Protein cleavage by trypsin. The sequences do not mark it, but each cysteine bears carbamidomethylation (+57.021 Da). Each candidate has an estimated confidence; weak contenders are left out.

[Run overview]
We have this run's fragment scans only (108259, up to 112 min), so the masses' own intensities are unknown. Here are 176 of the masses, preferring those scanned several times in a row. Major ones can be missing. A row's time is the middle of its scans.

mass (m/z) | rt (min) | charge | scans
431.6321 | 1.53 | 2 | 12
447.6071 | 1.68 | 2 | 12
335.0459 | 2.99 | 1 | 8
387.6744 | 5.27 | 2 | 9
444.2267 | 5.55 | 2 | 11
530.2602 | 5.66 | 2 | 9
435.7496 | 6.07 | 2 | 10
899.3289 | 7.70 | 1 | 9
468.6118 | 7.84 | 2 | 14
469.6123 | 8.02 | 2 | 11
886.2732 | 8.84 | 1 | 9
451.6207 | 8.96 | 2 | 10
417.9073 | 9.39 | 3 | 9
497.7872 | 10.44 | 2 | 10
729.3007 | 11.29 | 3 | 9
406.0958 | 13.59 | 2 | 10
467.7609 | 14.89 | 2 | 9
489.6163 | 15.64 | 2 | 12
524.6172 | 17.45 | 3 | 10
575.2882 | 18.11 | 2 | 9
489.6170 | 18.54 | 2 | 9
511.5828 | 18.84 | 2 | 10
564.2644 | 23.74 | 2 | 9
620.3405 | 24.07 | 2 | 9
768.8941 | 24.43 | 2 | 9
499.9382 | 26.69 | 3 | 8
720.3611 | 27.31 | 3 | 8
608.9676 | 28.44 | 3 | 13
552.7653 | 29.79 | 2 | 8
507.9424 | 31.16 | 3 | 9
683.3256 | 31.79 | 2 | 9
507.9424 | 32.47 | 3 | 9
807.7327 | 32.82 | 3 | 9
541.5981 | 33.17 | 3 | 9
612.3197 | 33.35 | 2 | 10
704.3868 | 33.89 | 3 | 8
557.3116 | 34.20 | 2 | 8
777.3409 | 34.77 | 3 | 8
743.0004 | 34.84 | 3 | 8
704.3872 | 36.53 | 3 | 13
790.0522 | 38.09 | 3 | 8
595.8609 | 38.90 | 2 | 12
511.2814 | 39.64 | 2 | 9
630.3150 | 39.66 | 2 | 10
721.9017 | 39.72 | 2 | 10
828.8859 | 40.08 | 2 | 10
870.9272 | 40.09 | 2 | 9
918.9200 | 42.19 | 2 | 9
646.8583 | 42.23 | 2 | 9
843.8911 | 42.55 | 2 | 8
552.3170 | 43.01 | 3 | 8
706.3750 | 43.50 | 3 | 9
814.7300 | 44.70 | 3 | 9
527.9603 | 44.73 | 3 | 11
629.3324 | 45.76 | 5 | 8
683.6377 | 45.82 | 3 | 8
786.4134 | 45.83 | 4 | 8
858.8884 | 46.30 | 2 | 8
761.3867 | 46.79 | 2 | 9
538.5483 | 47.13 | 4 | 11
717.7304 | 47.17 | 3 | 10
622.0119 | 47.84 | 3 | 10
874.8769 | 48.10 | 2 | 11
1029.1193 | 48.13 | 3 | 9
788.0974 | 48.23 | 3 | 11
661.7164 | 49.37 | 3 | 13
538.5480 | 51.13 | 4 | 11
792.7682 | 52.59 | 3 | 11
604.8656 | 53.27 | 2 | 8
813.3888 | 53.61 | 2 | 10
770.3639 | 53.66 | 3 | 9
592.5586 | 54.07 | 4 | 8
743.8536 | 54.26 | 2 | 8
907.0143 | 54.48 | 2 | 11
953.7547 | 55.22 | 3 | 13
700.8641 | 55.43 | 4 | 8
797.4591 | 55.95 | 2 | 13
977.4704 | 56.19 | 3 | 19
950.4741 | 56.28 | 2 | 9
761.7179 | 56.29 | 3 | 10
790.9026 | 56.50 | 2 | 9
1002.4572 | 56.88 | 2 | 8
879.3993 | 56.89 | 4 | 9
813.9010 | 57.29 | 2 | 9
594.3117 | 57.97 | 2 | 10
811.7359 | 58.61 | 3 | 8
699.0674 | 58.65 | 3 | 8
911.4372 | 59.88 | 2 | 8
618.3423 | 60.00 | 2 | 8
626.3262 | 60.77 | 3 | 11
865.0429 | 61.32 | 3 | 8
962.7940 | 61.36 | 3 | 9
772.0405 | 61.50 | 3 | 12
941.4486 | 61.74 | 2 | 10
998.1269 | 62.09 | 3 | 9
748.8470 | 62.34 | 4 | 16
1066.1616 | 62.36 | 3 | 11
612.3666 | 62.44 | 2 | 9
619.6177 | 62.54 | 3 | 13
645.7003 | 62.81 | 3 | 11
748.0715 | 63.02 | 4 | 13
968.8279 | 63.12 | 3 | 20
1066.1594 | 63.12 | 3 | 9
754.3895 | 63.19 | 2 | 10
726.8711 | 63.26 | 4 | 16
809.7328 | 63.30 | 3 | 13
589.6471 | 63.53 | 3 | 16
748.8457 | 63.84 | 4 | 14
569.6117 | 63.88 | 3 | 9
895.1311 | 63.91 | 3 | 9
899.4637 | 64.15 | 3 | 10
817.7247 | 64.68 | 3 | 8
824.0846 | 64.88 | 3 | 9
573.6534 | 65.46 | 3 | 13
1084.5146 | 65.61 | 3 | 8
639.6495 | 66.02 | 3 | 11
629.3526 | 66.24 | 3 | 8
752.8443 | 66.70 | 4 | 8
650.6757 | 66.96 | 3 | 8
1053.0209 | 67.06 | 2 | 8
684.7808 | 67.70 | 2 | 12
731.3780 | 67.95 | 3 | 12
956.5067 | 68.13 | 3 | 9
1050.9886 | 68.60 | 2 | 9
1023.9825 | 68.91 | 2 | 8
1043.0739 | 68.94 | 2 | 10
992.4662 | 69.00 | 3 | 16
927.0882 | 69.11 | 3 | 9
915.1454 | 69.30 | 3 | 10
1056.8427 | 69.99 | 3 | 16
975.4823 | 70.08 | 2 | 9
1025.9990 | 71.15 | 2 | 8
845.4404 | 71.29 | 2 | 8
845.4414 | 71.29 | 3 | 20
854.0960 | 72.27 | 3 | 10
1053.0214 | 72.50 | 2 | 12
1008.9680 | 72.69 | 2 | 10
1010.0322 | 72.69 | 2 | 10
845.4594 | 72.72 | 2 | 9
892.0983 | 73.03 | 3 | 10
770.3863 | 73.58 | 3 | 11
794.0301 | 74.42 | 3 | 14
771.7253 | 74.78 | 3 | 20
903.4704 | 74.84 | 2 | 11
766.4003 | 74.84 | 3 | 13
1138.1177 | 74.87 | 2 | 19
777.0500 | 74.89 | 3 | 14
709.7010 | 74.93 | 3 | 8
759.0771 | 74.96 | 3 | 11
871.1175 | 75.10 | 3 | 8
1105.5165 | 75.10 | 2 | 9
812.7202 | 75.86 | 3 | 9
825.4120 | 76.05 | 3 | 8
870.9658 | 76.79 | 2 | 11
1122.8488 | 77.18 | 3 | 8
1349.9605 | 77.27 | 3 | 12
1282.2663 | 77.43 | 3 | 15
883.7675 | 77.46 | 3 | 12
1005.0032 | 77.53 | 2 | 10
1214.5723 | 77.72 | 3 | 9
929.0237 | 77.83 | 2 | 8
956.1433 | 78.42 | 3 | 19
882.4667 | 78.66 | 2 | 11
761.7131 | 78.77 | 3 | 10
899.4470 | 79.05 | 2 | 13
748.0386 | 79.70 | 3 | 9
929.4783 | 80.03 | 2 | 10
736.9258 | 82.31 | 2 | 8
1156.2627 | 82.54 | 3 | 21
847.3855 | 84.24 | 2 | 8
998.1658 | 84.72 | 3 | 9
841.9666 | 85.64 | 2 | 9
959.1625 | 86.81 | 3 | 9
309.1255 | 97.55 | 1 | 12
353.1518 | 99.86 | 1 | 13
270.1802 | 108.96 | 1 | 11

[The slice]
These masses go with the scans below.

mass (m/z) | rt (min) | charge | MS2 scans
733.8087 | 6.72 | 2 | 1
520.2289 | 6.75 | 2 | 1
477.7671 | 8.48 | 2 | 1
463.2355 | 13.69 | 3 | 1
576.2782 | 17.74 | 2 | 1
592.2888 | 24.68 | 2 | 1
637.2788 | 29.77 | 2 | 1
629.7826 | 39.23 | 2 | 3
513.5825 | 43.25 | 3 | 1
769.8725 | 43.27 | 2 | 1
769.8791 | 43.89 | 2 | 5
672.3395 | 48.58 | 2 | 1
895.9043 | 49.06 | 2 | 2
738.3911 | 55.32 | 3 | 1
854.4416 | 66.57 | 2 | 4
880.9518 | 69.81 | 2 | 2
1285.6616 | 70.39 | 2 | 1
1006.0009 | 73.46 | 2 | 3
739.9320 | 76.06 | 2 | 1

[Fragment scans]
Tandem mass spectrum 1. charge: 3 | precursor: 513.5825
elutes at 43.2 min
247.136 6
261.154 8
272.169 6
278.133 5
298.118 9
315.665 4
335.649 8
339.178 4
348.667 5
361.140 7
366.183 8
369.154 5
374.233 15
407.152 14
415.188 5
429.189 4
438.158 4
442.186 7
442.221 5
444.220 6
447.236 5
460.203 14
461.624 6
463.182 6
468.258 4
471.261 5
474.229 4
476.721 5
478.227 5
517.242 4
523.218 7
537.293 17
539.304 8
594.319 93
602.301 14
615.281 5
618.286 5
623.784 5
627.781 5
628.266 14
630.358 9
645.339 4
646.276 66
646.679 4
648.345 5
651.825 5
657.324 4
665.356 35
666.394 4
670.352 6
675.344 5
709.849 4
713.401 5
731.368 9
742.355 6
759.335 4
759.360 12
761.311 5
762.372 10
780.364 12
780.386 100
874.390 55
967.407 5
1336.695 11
Candidate: DSKEWLDAGYLNK, probability 99%
Peak identities: 261.154 -> y2 | 374.233 -> y3 | 537.293 -> y4 | 594.319 -> y5 | 665.356 -> y6 | 780.386 -> y7 | 447.236 -> y8^2 | 1336.695 -> y11 | 460.203 -> b4 | 646.276 -> b5 | 759.360 -> b6 | 874.390 -> b7 | 648.345 -> y6-NH3 | 762.372 -> y7-H2O | 442.186 -> b4-H2O | 628.266 -> b5-H2O | 429.189 -> b7-NH3^2 | 618.286 -> a5 | 731.368 -> a6 | 407.152 -> int(DAGY) | 444.220 -> int(KEW)

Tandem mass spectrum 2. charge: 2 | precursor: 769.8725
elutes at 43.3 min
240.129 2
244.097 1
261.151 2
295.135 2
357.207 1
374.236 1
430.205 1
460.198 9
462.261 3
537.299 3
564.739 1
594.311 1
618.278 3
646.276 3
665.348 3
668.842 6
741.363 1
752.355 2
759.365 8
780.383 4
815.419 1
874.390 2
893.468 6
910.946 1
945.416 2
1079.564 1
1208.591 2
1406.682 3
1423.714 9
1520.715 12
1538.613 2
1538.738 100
The same neutral mass as scan 1, at another charge and at about the same time. Recurring here: scan 1's b6, b7, y2, y3, y4, y5, y6 and y7.
Candidate: DSKEWLDAGYLNK, probability 99%
Peak identities: 261.151 -> y2 | 374.236 -> y3 | 537.299 -> y4 | 594.311 -> y5 | 665.348 -> y6 | 780.383 -> y7 | 893.468 -> y8 | 1079.564 -> y9 | 1208.591 -> y10 | 668.842 -> y11^2 | 1423.714 -> y12 | 460.198 -> b4 | 646.276 -> b5 | 759.365 -> b6 | 874.390 -> b7 | 945.416 -> b8 | 357.207 -> y3-NH3 | 1406.682 -> y12-NH3 | 741.363 -> b6-H2O | 1538.738 -> prec

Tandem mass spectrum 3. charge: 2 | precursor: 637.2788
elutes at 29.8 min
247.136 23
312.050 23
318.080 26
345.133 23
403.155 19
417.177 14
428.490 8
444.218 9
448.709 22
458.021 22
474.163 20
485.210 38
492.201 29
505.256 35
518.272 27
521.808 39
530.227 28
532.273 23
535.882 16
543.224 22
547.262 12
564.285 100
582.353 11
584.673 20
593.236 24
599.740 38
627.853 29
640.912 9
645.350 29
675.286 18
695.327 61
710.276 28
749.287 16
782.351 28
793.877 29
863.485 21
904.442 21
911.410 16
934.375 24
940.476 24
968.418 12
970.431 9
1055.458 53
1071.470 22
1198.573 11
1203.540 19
Candidate: AFSGESMFQNR, probability 99%
Peak identities: 564.285 -> y4 | 695.327 -> y5 | 782.351 -> y6 | 911.410 -> y7 | 968.418 -> y8 | 1055.458 -> y9 | 492.201 -> b5 | 710.276 -> b7 | 547.262 -> y4-NH3

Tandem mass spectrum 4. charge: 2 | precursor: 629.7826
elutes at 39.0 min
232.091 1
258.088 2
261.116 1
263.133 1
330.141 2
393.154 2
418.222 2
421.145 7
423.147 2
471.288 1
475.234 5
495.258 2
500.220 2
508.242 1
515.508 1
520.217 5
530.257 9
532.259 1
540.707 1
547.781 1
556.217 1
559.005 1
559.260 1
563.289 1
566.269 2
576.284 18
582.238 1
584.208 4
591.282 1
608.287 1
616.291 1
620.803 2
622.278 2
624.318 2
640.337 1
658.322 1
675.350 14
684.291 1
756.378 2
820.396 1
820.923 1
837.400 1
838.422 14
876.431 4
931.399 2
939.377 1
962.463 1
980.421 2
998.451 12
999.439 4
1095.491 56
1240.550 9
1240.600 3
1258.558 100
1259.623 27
Candidate: YPCYVTGWGR, probability 99%
Peak identities: 418.222 -> y3 | 475.234 -> y4 | 576.284 -> y5 | 675.350 -> y6 | 838.422 -> y7 | 998.451 -> y8 | 1095.491 -> y9 | 421.145 -> b3 | 584.208 -> b4 | 559.260 -> y5-NH3 | 658.322 -> y6-NH3 | 820.396 -> y7-H2O | 980.421 -> y8-H2O | 393.154 -> a3 | 556.217 -> a4 | 1258.558 -> prec | 520.217 -> int(PCYV)

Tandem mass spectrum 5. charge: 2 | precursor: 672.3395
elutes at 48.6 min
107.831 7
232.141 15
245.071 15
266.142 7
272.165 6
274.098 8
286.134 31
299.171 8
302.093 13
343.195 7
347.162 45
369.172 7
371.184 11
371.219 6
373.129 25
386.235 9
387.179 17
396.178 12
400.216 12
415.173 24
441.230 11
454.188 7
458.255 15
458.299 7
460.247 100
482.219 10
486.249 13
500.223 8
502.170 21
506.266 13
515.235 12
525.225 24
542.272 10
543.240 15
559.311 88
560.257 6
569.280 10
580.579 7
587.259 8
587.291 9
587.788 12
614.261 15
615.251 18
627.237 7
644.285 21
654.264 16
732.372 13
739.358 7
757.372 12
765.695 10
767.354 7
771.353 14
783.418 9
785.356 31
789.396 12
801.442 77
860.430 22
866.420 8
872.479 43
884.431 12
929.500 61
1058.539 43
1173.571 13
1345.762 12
Candidate: GIDEGAELVLDGR, probability 99%
Peak identities: 232.141 -> y2 | 347.162 -> y3 | 460.247 -> y4 | 559.311 -> y5 | 801.442 -> y7 | 872.479 -> y8 | 929.500 -> y9 | 1058.539 -> y10 | 1173.571 -> y11 | 587.291 -> y11^2 | 286.134 -> b3 | 415.173 -> b4 | 543.240 -> b6 | 785.356 -> b8 | 884.431 -> b9 | 783.418 -> y7-H2O | 454.188 -> b5-H2O | 525.225 -> b6-H2O | 654.264 -> b7-H2O | 767.354 -> b8-H2O | 866.420 -> b9-H2O | 757.372 -> a8 | 587.788 -> y11^2 isotope

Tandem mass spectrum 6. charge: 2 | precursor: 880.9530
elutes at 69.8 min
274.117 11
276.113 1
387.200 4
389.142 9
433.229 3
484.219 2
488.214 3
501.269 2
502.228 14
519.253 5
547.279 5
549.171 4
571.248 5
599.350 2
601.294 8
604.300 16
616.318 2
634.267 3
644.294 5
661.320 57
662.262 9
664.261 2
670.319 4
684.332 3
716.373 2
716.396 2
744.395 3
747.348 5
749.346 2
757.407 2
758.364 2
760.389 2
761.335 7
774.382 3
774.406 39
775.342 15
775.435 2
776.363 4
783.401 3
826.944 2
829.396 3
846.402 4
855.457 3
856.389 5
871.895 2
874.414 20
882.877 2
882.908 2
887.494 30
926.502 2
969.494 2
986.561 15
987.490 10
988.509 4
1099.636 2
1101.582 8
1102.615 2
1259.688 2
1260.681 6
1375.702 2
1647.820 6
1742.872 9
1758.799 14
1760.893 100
Candidate: LCLDCLVILGGNGTQK, probability 99%
Peak identities: 433.229 -> y4 | 547.279 -> y5 | 604.300 -> y6 | 661.320 -> y7 | 774.406 -> y8 | 887.494 -> y9 | 986.561 -> y10 | 1099.636 -> y11 | 1259.688 -> y12 | 744.395 -> y14^2 | 1647.820 -> y15 | 274.117 -> b2 | 387.200 -> b3 | 502.228 -> b4 | 662.262 -> b5 | 775.342 -> b6 | 874.414 -> b7 | 987.490 -> b8 | 644.294 -> y7-NH3 | 484.219 -> b4-H2O | 856.389 -> b7-H2O | 969.494 -> b8-H2O | 634.267 -> a5 | 747.348 -> a6 | 1760.893 -> prec | 488.214 -> int(DCLV)

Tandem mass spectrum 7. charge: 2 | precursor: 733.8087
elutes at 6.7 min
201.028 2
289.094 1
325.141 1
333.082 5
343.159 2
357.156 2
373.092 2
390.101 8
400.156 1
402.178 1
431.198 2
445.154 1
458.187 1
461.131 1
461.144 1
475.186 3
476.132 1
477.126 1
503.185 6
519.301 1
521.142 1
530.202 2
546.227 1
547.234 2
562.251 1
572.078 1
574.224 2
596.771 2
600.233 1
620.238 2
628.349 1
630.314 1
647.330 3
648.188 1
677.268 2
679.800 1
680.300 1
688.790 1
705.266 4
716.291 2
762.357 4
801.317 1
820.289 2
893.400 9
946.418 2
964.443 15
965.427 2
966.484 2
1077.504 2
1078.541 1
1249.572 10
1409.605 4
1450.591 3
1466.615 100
Candidate: GCGDIAMDEENKK, probability 99%
Peak identities: 647.330 -> y5 | 762.357 -> y6 | 893.400 -> y7 | 964.443 -> y8 | 1077.504 -> y9 | 596.771 -> y10^2 | 1249.572 -> y11 | 1409.605 -> y12 | 390.101 -> b4 | 503.185 -> b5 | 574.224 -> b6 | 705.266 -> b7 | 820.289 -> b8 | 630.314 -> y5-NH3 | 946.418 -> y8-H2O | 546.227 -> a6 | 677.268 -> a7 | 1466.615 -> prec | 333.082 -> int(CGD)

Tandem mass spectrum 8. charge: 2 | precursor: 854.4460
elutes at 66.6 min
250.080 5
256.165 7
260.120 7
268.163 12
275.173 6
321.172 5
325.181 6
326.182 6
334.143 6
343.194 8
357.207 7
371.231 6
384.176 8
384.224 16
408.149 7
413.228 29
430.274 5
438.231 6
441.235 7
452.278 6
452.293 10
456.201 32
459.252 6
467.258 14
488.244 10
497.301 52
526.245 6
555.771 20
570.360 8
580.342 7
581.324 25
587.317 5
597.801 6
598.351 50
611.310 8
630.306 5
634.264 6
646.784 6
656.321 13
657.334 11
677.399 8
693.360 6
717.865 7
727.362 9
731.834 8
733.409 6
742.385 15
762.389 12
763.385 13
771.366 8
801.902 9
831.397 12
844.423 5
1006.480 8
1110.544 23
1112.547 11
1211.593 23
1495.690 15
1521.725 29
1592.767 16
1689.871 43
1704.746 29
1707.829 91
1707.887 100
Candidate: ALAQLTPEIDAFYQK, probability 99%
Peak identities: 275.173 -> y2 | 438.231 -> y3 | 771.366 -> y6 | 1110.544 -> y9 | 555.771 -> y9^2 | 1211.593 -> y10 | 762.389 -> y13^2 | 256.165 -> b3 | 384.224 -> b4 | 598.351 -> b6 | 717.865 -> y12-H2O^2 | 580.342 -> b6-H2O | 581.324 -> b6-NH3 | 677.399 -> b7-H2O | 570.360 -> a6 | 1707.887 -> prec | 441.235 -> int(LTPE)

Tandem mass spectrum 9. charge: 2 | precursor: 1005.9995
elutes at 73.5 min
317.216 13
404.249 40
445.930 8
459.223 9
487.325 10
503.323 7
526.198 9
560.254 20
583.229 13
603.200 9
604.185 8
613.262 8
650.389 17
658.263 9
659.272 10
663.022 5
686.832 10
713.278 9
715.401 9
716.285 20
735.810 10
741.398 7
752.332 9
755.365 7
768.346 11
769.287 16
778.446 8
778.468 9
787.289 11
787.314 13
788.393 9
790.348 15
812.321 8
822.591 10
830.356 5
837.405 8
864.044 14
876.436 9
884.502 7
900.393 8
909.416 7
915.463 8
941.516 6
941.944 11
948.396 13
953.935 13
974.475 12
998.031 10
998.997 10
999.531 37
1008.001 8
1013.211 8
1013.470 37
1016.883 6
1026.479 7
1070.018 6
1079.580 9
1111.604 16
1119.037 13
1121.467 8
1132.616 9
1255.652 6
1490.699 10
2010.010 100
Candidate: ALDEDNEIIGYQFVSLGK, probability 99%
Peak identities: 317.216 -> y3 | 404.249 -> y4 | 503.323 -> y5 | 650.389 -> y6 | 778.446 -> y7 | 941.516 -> y8 | 1111.604 -> y10 | 658.263 -> b6 | 787.314 -> b7 | 900.393 -> b8 | 1013.470 -> b9 | 769.287 -> b7-H2O | 1490.699 -> b13-H2O

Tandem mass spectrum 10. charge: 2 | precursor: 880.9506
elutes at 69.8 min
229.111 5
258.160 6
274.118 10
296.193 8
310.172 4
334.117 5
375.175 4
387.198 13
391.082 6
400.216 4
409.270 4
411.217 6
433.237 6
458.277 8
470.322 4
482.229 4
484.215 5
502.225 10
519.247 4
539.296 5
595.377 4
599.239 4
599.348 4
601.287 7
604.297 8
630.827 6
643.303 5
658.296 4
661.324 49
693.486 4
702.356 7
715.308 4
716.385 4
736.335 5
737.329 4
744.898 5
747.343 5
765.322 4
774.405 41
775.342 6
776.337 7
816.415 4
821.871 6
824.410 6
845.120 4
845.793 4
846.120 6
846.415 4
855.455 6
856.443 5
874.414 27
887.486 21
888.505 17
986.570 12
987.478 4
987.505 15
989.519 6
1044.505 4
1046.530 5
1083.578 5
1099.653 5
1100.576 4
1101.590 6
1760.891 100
The same precursor as scan 6 and at about the same time. Recurring here: scan 6's b8, y4, y6, y7, y8, y9, y10 and y11.
Candidate: LCLDCLVILGGNGTQK, probability 99%
Peak identities: 433.237 -> y4 | 604.297 -> y6 | 661.324 -> y7 | 774.405 -> y8 | 887.486 -> y9 | 986.570 -> y10 | 1099.653 -> y11 | 824.410 -> y15^2 | 274.118 -> b2 | 387.198 -> b3 | 502.225 -> b4 | 775.342 -> b6 | 874.414 -> b7 | 987.505 -> b8 | 1100.576 -> b9 | 643.303 -> y7-H2O | 484.215 -> b4-H2O | 747.343 -> a6 | 846.415 -> a7 | 1760.891 -> prec

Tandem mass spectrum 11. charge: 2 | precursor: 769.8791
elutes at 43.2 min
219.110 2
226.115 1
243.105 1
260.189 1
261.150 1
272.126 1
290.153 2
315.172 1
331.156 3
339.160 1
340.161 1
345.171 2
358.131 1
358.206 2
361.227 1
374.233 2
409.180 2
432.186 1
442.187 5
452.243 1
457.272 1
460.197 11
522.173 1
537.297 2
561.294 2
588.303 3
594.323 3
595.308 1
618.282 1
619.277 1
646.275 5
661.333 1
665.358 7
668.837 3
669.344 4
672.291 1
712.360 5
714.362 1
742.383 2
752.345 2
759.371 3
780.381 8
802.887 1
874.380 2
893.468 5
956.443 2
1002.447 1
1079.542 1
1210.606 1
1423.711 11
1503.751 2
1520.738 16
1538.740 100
Same precursor as scan 2 and at about the same time. Shared peaks include that scan's y4, y5, y6, y7, y8, y9, y11^2 and y12.
Candidate: DSKEWLDAGYLNK, probability 99%
Peak identities: 261.150 -> y2 | 374.233 -> y3 | 537.297 -> y4 | 594.323 -> y5 | 665.358 -> y6 | 780.381 -> y7 | 893.468 -> y8 | 1079.542 -> y9 | 668.837 -> y11^2 | 1423.711 -> y12 | 712.360 -> y12^2 | 331.156 -> b3 | 460.197 -> b4 | 646.275 -> b5 | 759.371 -> b6 | 874.380 -> b7 | 1002.447 -> b9 | 442.187 -> b4-H2O | 618.282 -> a5 | 1538.740 -> prec | 345.171 -> int(SKE) | 669.344 -> y11^2 isotope

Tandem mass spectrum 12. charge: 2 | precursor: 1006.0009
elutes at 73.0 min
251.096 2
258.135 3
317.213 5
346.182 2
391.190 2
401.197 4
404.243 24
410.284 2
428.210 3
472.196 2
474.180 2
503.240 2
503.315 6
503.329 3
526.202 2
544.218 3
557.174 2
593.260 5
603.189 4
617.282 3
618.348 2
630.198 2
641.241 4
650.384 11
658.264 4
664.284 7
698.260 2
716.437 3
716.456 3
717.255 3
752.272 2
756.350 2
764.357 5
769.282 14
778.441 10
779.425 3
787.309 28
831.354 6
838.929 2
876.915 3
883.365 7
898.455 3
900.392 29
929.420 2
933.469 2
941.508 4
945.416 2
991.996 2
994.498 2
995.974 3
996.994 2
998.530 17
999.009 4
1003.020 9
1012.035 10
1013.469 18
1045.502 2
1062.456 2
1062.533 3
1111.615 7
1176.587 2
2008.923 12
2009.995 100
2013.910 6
Same precursor as scan 9 and at about the same time. Shared peaks include that scan's b9, y3, y4, y5, y6, y7, y8 and y10.
Candidate: ALDEDNEIIGYQFVSLGK, probability 99%
Peak identities: 317.213 -> y3 | 404.243 -> y4 | 503.315 -> y5 | 650.384 -> y6 | 778.441 -> y7 | 941.508 -> y8 | 998.530 -> y9 | 1111.615 -> y10 | 544.218 -> b5 | 658.264 -> b6 | 787.309 -> b7 | 900.392 -> b8 | 1013.469 -> b9 | 526.202 -> b5-H2O | 641.241 -> b6-NH3 | 769.282 -> b7-H2O | 883.365 -> b8-NH3 | 996.994 -> prec-H2O^2

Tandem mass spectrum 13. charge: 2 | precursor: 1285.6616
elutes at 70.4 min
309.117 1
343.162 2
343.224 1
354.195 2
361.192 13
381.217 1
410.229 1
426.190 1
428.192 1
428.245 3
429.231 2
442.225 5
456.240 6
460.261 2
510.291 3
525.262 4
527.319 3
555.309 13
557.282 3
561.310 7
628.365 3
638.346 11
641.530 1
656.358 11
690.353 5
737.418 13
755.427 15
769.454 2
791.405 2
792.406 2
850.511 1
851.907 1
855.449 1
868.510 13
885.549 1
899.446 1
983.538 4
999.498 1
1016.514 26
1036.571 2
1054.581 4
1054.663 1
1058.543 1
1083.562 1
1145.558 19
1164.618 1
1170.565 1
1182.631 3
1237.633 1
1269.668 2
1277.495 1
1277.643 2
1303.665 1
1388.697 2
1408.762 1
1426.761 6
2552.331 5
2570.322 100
Candidate: not identified

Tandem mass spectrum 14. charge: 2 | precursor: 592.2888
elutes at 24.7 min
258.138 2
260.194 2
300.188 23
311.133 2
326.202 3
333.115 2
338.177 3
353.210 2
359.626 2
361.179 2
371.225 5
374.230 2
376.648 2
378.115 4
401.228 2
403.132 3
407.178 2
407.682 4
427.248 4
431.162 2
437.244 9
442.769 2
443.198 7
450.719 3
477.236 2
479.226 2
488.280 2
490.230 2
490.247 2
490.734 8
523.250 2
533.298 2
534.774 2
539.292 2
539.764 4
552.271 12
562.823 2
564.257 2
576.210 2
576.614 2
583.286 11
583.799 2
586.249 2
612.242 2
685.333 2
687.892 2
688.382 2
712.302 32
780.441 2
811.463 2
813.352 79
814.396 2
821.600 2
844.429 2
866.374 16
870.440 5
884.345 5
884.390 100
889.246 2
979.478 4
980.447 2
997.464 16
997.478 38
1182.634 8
Candidate: SVIATCDYVR, probability 99%
Peak identities: 437.244 -> y3 | 552.271 -> y4 | 712.302 -> y5 | 813.352 -> y6 | 407.178 -> y6^2 | 884.390 -> y7 | 997.478 -> y8 | 300.188 -> b3 | 371.225 -> b4 | 866.374 -> y7-H2O | 979.478 -> y8-H2O | 980.447 -> y8-NH3 | 490.230 -> y8-H2O^2 | 490.734 -> y8-NH3^2 | 539.764 -> y9-H2O^2 | 353.210 -> b4-H2O | 583.286 -> prec-H2O^2

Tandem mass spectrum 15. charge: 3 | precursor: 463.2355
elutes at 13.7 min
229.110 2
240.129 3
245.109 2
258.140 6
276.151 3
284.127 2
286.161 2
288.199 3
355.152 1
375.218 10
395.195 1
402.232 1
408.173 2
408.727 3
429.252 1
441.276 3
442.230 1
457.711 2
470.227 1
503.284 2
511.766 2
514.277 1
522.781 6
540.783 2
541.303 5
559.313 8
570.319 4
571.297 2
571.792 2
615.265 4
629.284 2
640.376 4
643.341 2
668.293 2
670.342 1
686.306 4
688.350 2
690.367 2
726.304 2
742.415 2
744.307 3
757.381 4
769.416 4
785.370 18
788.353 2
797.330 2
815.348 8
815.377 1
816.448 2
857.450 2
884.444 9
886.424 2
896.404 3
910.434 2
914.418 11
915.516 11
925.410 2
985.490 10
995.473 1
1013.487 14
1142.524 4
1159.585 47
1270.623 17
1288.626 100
Candidate: VEDEVRDAVVEK, probability 99%
Peak identities: 276.151 -> y2 | 375.218 -> y3 | 816.448 -> y7 | 408.727 -> y7^2 | 915.516 -> y8 | 522.781 -> y9^2 | 1159.585 -> y10 | 1288.626 -> y11 | 914.418 -> b8 | 457.711 -> b8^2 | 1013.487 -> b9 | 258.140 -> y2-H2O | 514.277 -> y9-NH3^2 | 571.297 -> y10-H2O^2 | 1270.623 -> y11-H2O | 896.404 -> b8-H2O | 995.473 -> b9-H2O | 985.490 -> a9

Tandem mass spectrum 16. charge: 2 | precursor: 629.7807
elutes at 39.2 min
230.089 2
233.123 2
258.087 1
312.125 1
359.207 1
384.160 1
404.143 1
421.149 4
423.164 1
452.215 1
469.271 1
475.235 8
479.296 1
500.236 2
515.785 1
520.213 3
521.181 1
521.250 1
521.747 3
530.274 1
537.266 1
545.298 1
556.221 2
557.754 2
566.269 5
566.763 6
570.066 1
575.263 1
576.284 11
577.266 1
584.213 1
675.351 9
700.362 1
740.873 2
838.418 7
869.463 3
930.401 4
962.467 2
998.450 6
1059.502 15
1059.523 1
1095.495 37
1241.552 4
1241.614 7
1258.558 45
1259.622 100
Same precursor as scan 4 and at about the same time. The peaks in common include scan 4's b3, b4, y4, y5, y6, y7, y8 and y9.
Candidate: YPCYVTGWGR, probability 99%
Peak identities: 475.235 -> y4 | 576.284 -> y5 | 675.351 -> y6 | 838.418 -> y7 | 998.450 -> y8 | 1095.495 -> y9 | 421.149 -> b3 | 584.213 -> b4 | 233.123 -> a2 | 556.221 -> a4 | 1258.558 -> prec | 423.164 -> int(CYV)

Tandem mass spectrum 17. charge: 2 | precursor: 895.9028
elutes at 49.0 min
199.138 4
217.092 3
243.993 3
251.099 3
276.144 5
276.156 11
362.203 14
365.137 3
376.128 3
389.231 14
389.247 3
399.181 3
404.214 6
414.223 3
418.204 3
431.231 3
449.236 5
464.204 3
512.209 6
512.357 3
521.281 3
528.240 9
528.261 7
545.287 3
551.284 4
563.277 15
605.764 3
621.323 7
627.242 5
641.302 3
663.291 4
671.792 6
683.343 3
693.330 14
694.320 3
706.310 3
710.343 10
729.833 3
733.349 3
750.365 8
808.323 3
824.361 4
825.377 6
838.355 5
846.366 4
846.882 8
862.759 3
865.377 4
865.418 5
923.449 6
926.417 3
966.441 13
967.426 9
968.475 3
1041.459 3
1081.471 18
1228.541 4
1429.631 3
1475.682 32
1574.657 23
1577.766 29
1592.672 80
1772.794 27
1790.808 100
Candidate: VVYSNFDTDETMLEK, probability 99%
Peak identities: 276.156 -> y2 | 389.247 -> y3 | 621.323 -> y5 | 750.365 -> y6 | 966.441 -> y8 | 1081.471 -> y9 | 1228.541 -> y10 | 671.792 -> y11^2 | 1429.631 -> y12 | 1592.672 -> y13 | 846.366 -> y14^2 | 362.203 -> b3 | 449.236 -> b4 | 563.277 -> b5 | 710.343 -> b6 | 825.377 -> b7 | 926.417 -> b8 | 1041.459 -> b9 | 733.349 -> y6-NH3 | 605.764 -> y10-H2O^2 | 663.291 -> y11-NH3^2 | 706.310 -> y12-H2O^2 | 1574.657 -> y13-H2O | 431.231 -> b4-H2O | 693.330 -> b6-NH3 | 1790.808 -> prec | 512.209 -> int(YSNF)

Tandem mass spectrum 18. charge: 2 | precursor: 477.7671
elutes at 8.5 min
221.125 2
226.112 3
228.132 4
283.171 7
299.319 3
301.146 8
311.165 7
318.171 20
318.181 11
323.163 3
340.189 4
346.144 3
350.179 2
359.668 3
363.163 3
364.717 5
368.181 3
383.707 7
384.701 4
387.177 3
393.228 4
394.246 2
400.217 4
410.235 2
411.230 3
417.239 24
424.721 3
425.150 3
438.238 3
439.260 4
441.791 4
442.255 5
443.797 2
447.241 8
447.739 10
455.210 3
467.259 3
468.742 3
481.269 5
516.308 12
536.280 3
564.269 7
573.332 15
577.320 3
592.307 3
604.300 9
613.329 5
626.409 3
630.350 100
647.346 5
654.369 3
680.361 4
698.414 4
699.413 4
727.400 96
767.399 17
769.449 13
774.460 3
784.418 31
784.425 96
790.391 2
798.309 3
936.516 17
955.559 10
Candidate: AVGPGGVVNGK, probability 99%
Peak identities: 318.181 -> y3 | 417.239 -> y4 | 516.308 -> y5 | 573.332 -> y6 | 630.350 -> y7 | 727.400 -> y8 | 784.425 -> y9 | 442.255 -> y10^2 | 228.132 -> b3 | 301.146 -> y3-NH3 | 400.217 -> y4-NH3 | 613.329 -> y7-NH3 | 767.399 -> y9-NH3 | 311.165 -> int(VGPG) | 410.235 -> int(PGGVV)

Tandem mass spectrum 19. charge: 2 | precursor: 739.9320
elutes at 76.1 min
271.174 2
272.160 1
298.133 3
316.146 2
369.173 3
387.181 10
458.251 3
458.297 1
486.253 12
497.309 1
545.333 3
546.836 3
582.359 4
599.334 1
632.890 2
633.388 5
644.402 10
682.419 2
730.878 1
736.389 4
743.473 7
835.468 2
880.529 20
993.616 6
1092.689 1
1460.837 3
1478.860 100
Candidate: DVTAVIHVVSVALR, probability 99%
Peak identities: 458.297 -> y4 | 545.333 -> y5 | 644.402 -> y6 | 743.473 -> y7 | 880.529 -> y8 | 993.616 -> y9 | 497.309 -> y9^2 | 1092.689 -> y10 | 546.836 -> y10^2 | 582.359 -> y11^2 | 632.890 -> y12^2 | 682.419 -> y13^2 | 316.146 -> b3 | 387.181 -> b4 | 486.253 -> b5 | 599.334 -> b6 | 736.389 -> b7 | 835.468 -> b8 | 271.174 -> y2-NH3 | 298.133 -> b3-H2O | 369.173 -> b4-H2O | 1478.860 -> prec | 272.160 -> int(VTA)

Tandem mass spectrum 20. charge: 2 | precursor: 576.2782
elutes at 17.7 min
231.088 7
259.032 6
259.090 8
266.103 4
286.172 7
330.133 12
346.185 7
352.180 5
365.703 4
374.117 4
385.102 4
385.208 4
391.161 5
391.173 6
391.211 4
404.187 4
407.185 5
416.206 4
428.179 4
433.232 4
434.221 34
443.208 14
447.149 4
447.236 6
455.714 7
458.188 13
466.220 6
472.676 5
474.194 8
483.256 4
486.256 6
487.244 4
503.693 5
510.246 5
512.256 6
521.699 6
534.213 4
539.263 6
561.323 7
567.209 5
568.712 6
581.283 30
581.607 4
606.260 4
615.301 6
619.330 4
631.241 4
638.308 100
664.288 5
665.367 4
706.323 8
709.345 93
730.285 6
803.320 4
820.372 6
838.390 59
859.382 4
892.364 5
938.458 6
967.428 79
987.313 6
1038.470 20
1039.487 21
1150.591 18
Candidate: LAEEAGFDATK, probability 99%
Peak identities: 434.221 -> y4 | 581.283 -> y5 | 638.308 -> y6 | 709.345 -> y7 | 838.390 -> y8 | 967.428 -> y9 | 1038.470 -> y10 | 443.208 -> b4 | 416.206 -> y4-H2O | 820.372 -> y8-H2O | 286.172 -> a3 | 259.090 -> int(EE)

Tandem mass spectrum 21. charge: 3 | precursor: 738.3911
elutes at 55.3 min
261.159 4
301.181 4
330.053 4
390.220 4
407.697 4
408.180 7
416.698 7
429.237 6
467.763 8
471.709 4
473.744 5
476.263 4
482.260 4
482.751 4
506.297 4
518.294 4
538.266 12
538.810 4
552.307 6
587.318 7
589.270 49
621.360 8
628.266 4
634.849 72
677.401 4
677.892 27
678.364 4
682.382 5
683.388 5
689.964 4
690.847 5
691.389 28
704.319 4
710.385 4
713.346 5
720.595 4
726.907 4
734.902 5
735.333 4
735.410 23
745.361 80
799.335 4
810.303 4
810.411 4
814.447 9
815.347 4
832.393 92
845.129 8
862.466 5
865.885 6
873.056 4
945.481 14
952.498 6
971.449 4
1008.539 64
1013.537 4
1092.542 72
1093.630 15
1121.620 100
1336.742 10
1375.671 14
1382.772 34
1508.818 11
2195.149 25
Candidate: LRPVESPTAGIFLSGVCQGPK, probability 99%
Peak identities: 301.181 -> y3 | 429.237 -> y4 | 589.270 -> y5 | 745.361 -> y7 | 832.393 -> y8 | 416.698 -> y8^2 | 945.481 -> y9 | 1092.542 -> y10 | 682.382 -> b6 | 390.220 -> b7^2 | 476.263 -> b9^2 | 1008.539 -> b10 | 1121.620 -> b11 | 634.849 -> b12^2 | 691.389 -> b13^2 | 734.902 -> b14^2 | 407.697 -> y8-H2O^2 | 408.180 -> y8-NH3^2 | 538.266 -> y10-NH3^2 | 862.466 -> b8-H2O | 552.307 -> b11-H2O^2 | 1093.630 -> a11 | 261.159 -> int(IF) | 587.318 -> int(PTAGIF)

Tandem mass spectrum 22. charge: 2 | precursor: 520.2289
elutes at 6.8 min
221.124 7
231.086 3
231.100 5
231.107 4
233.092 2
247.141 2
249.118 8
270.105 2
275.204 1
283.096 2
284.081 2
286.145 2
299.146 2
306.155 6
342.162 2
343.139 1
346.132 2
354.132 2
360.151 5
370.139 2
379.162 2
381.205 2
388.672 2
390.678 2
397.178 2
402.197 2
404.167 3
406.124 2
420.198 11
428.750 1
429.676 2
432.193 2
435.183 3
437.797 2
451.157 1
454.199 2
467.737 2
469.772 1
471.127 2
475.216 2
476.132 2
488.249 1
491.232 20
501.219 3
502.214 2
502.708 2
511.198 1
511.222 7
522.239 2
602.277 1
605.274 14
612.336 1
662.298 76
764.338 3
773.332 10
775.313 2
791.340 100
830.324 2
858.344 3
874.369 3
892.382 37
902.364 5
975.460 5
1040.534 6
Candidate: FTEGNANMR, probability 99%
Peak identities: 306.155 -> y2 | 420.198 -> y3 | 491.232 -> y4 | 605.274 -> y5 | 662.298 -> y6 | 791.340 -> y7 | 892.382 -> y8 | 249.118 -> b2 | 435.183 -> b4 | 773.332 -> y7-H2O | 874.369 -> y8-H2O | 231.107 -> b2-H2O | 360.151 -> b3-H2O | 221.124 -> a2 | 511.222 -> prec-H2O^2

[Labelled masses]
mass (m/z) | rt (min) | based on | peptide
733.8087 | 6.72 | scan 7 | GCGDIAMDEENKK
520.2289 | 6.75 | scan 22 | FTEGNANMR
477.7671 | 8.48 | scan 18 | AVGPGGVVNGK
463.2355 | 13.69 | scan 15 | VEDEVRDAVVEK
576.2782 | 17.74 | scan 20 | LAEEAGFDATK
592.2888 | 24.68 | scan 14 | SVIATCDYVR
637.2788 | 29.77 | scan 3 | AFSGESMFQNR
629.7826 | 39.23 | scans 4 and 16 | YPCYVTGWGR
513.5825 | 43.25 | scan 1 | DSKEWLDAGYLNK
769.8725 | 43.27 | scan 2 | DSKEWLDAGYLNK
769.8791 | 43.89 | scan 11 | DSKEWLDAGYLNK
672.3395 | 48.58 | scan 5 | GIDEGAELVLDGR
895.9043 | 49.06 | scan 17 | VVYSNFDTDETMLEK
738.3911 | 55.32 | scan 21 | LRPVESPTAGIFLSGVCQGPK
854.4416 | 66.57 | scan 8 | ALAQLTPEIDAFYQK
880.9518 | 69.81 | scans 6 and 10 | LCLDCLVILGGNGTQK
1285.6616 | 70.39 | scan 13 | not assigned
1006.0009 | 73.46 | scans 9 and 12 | ALDEDNEIIGYQFVSLGK
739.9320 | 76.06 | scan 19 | DVTAVIHVVSVALR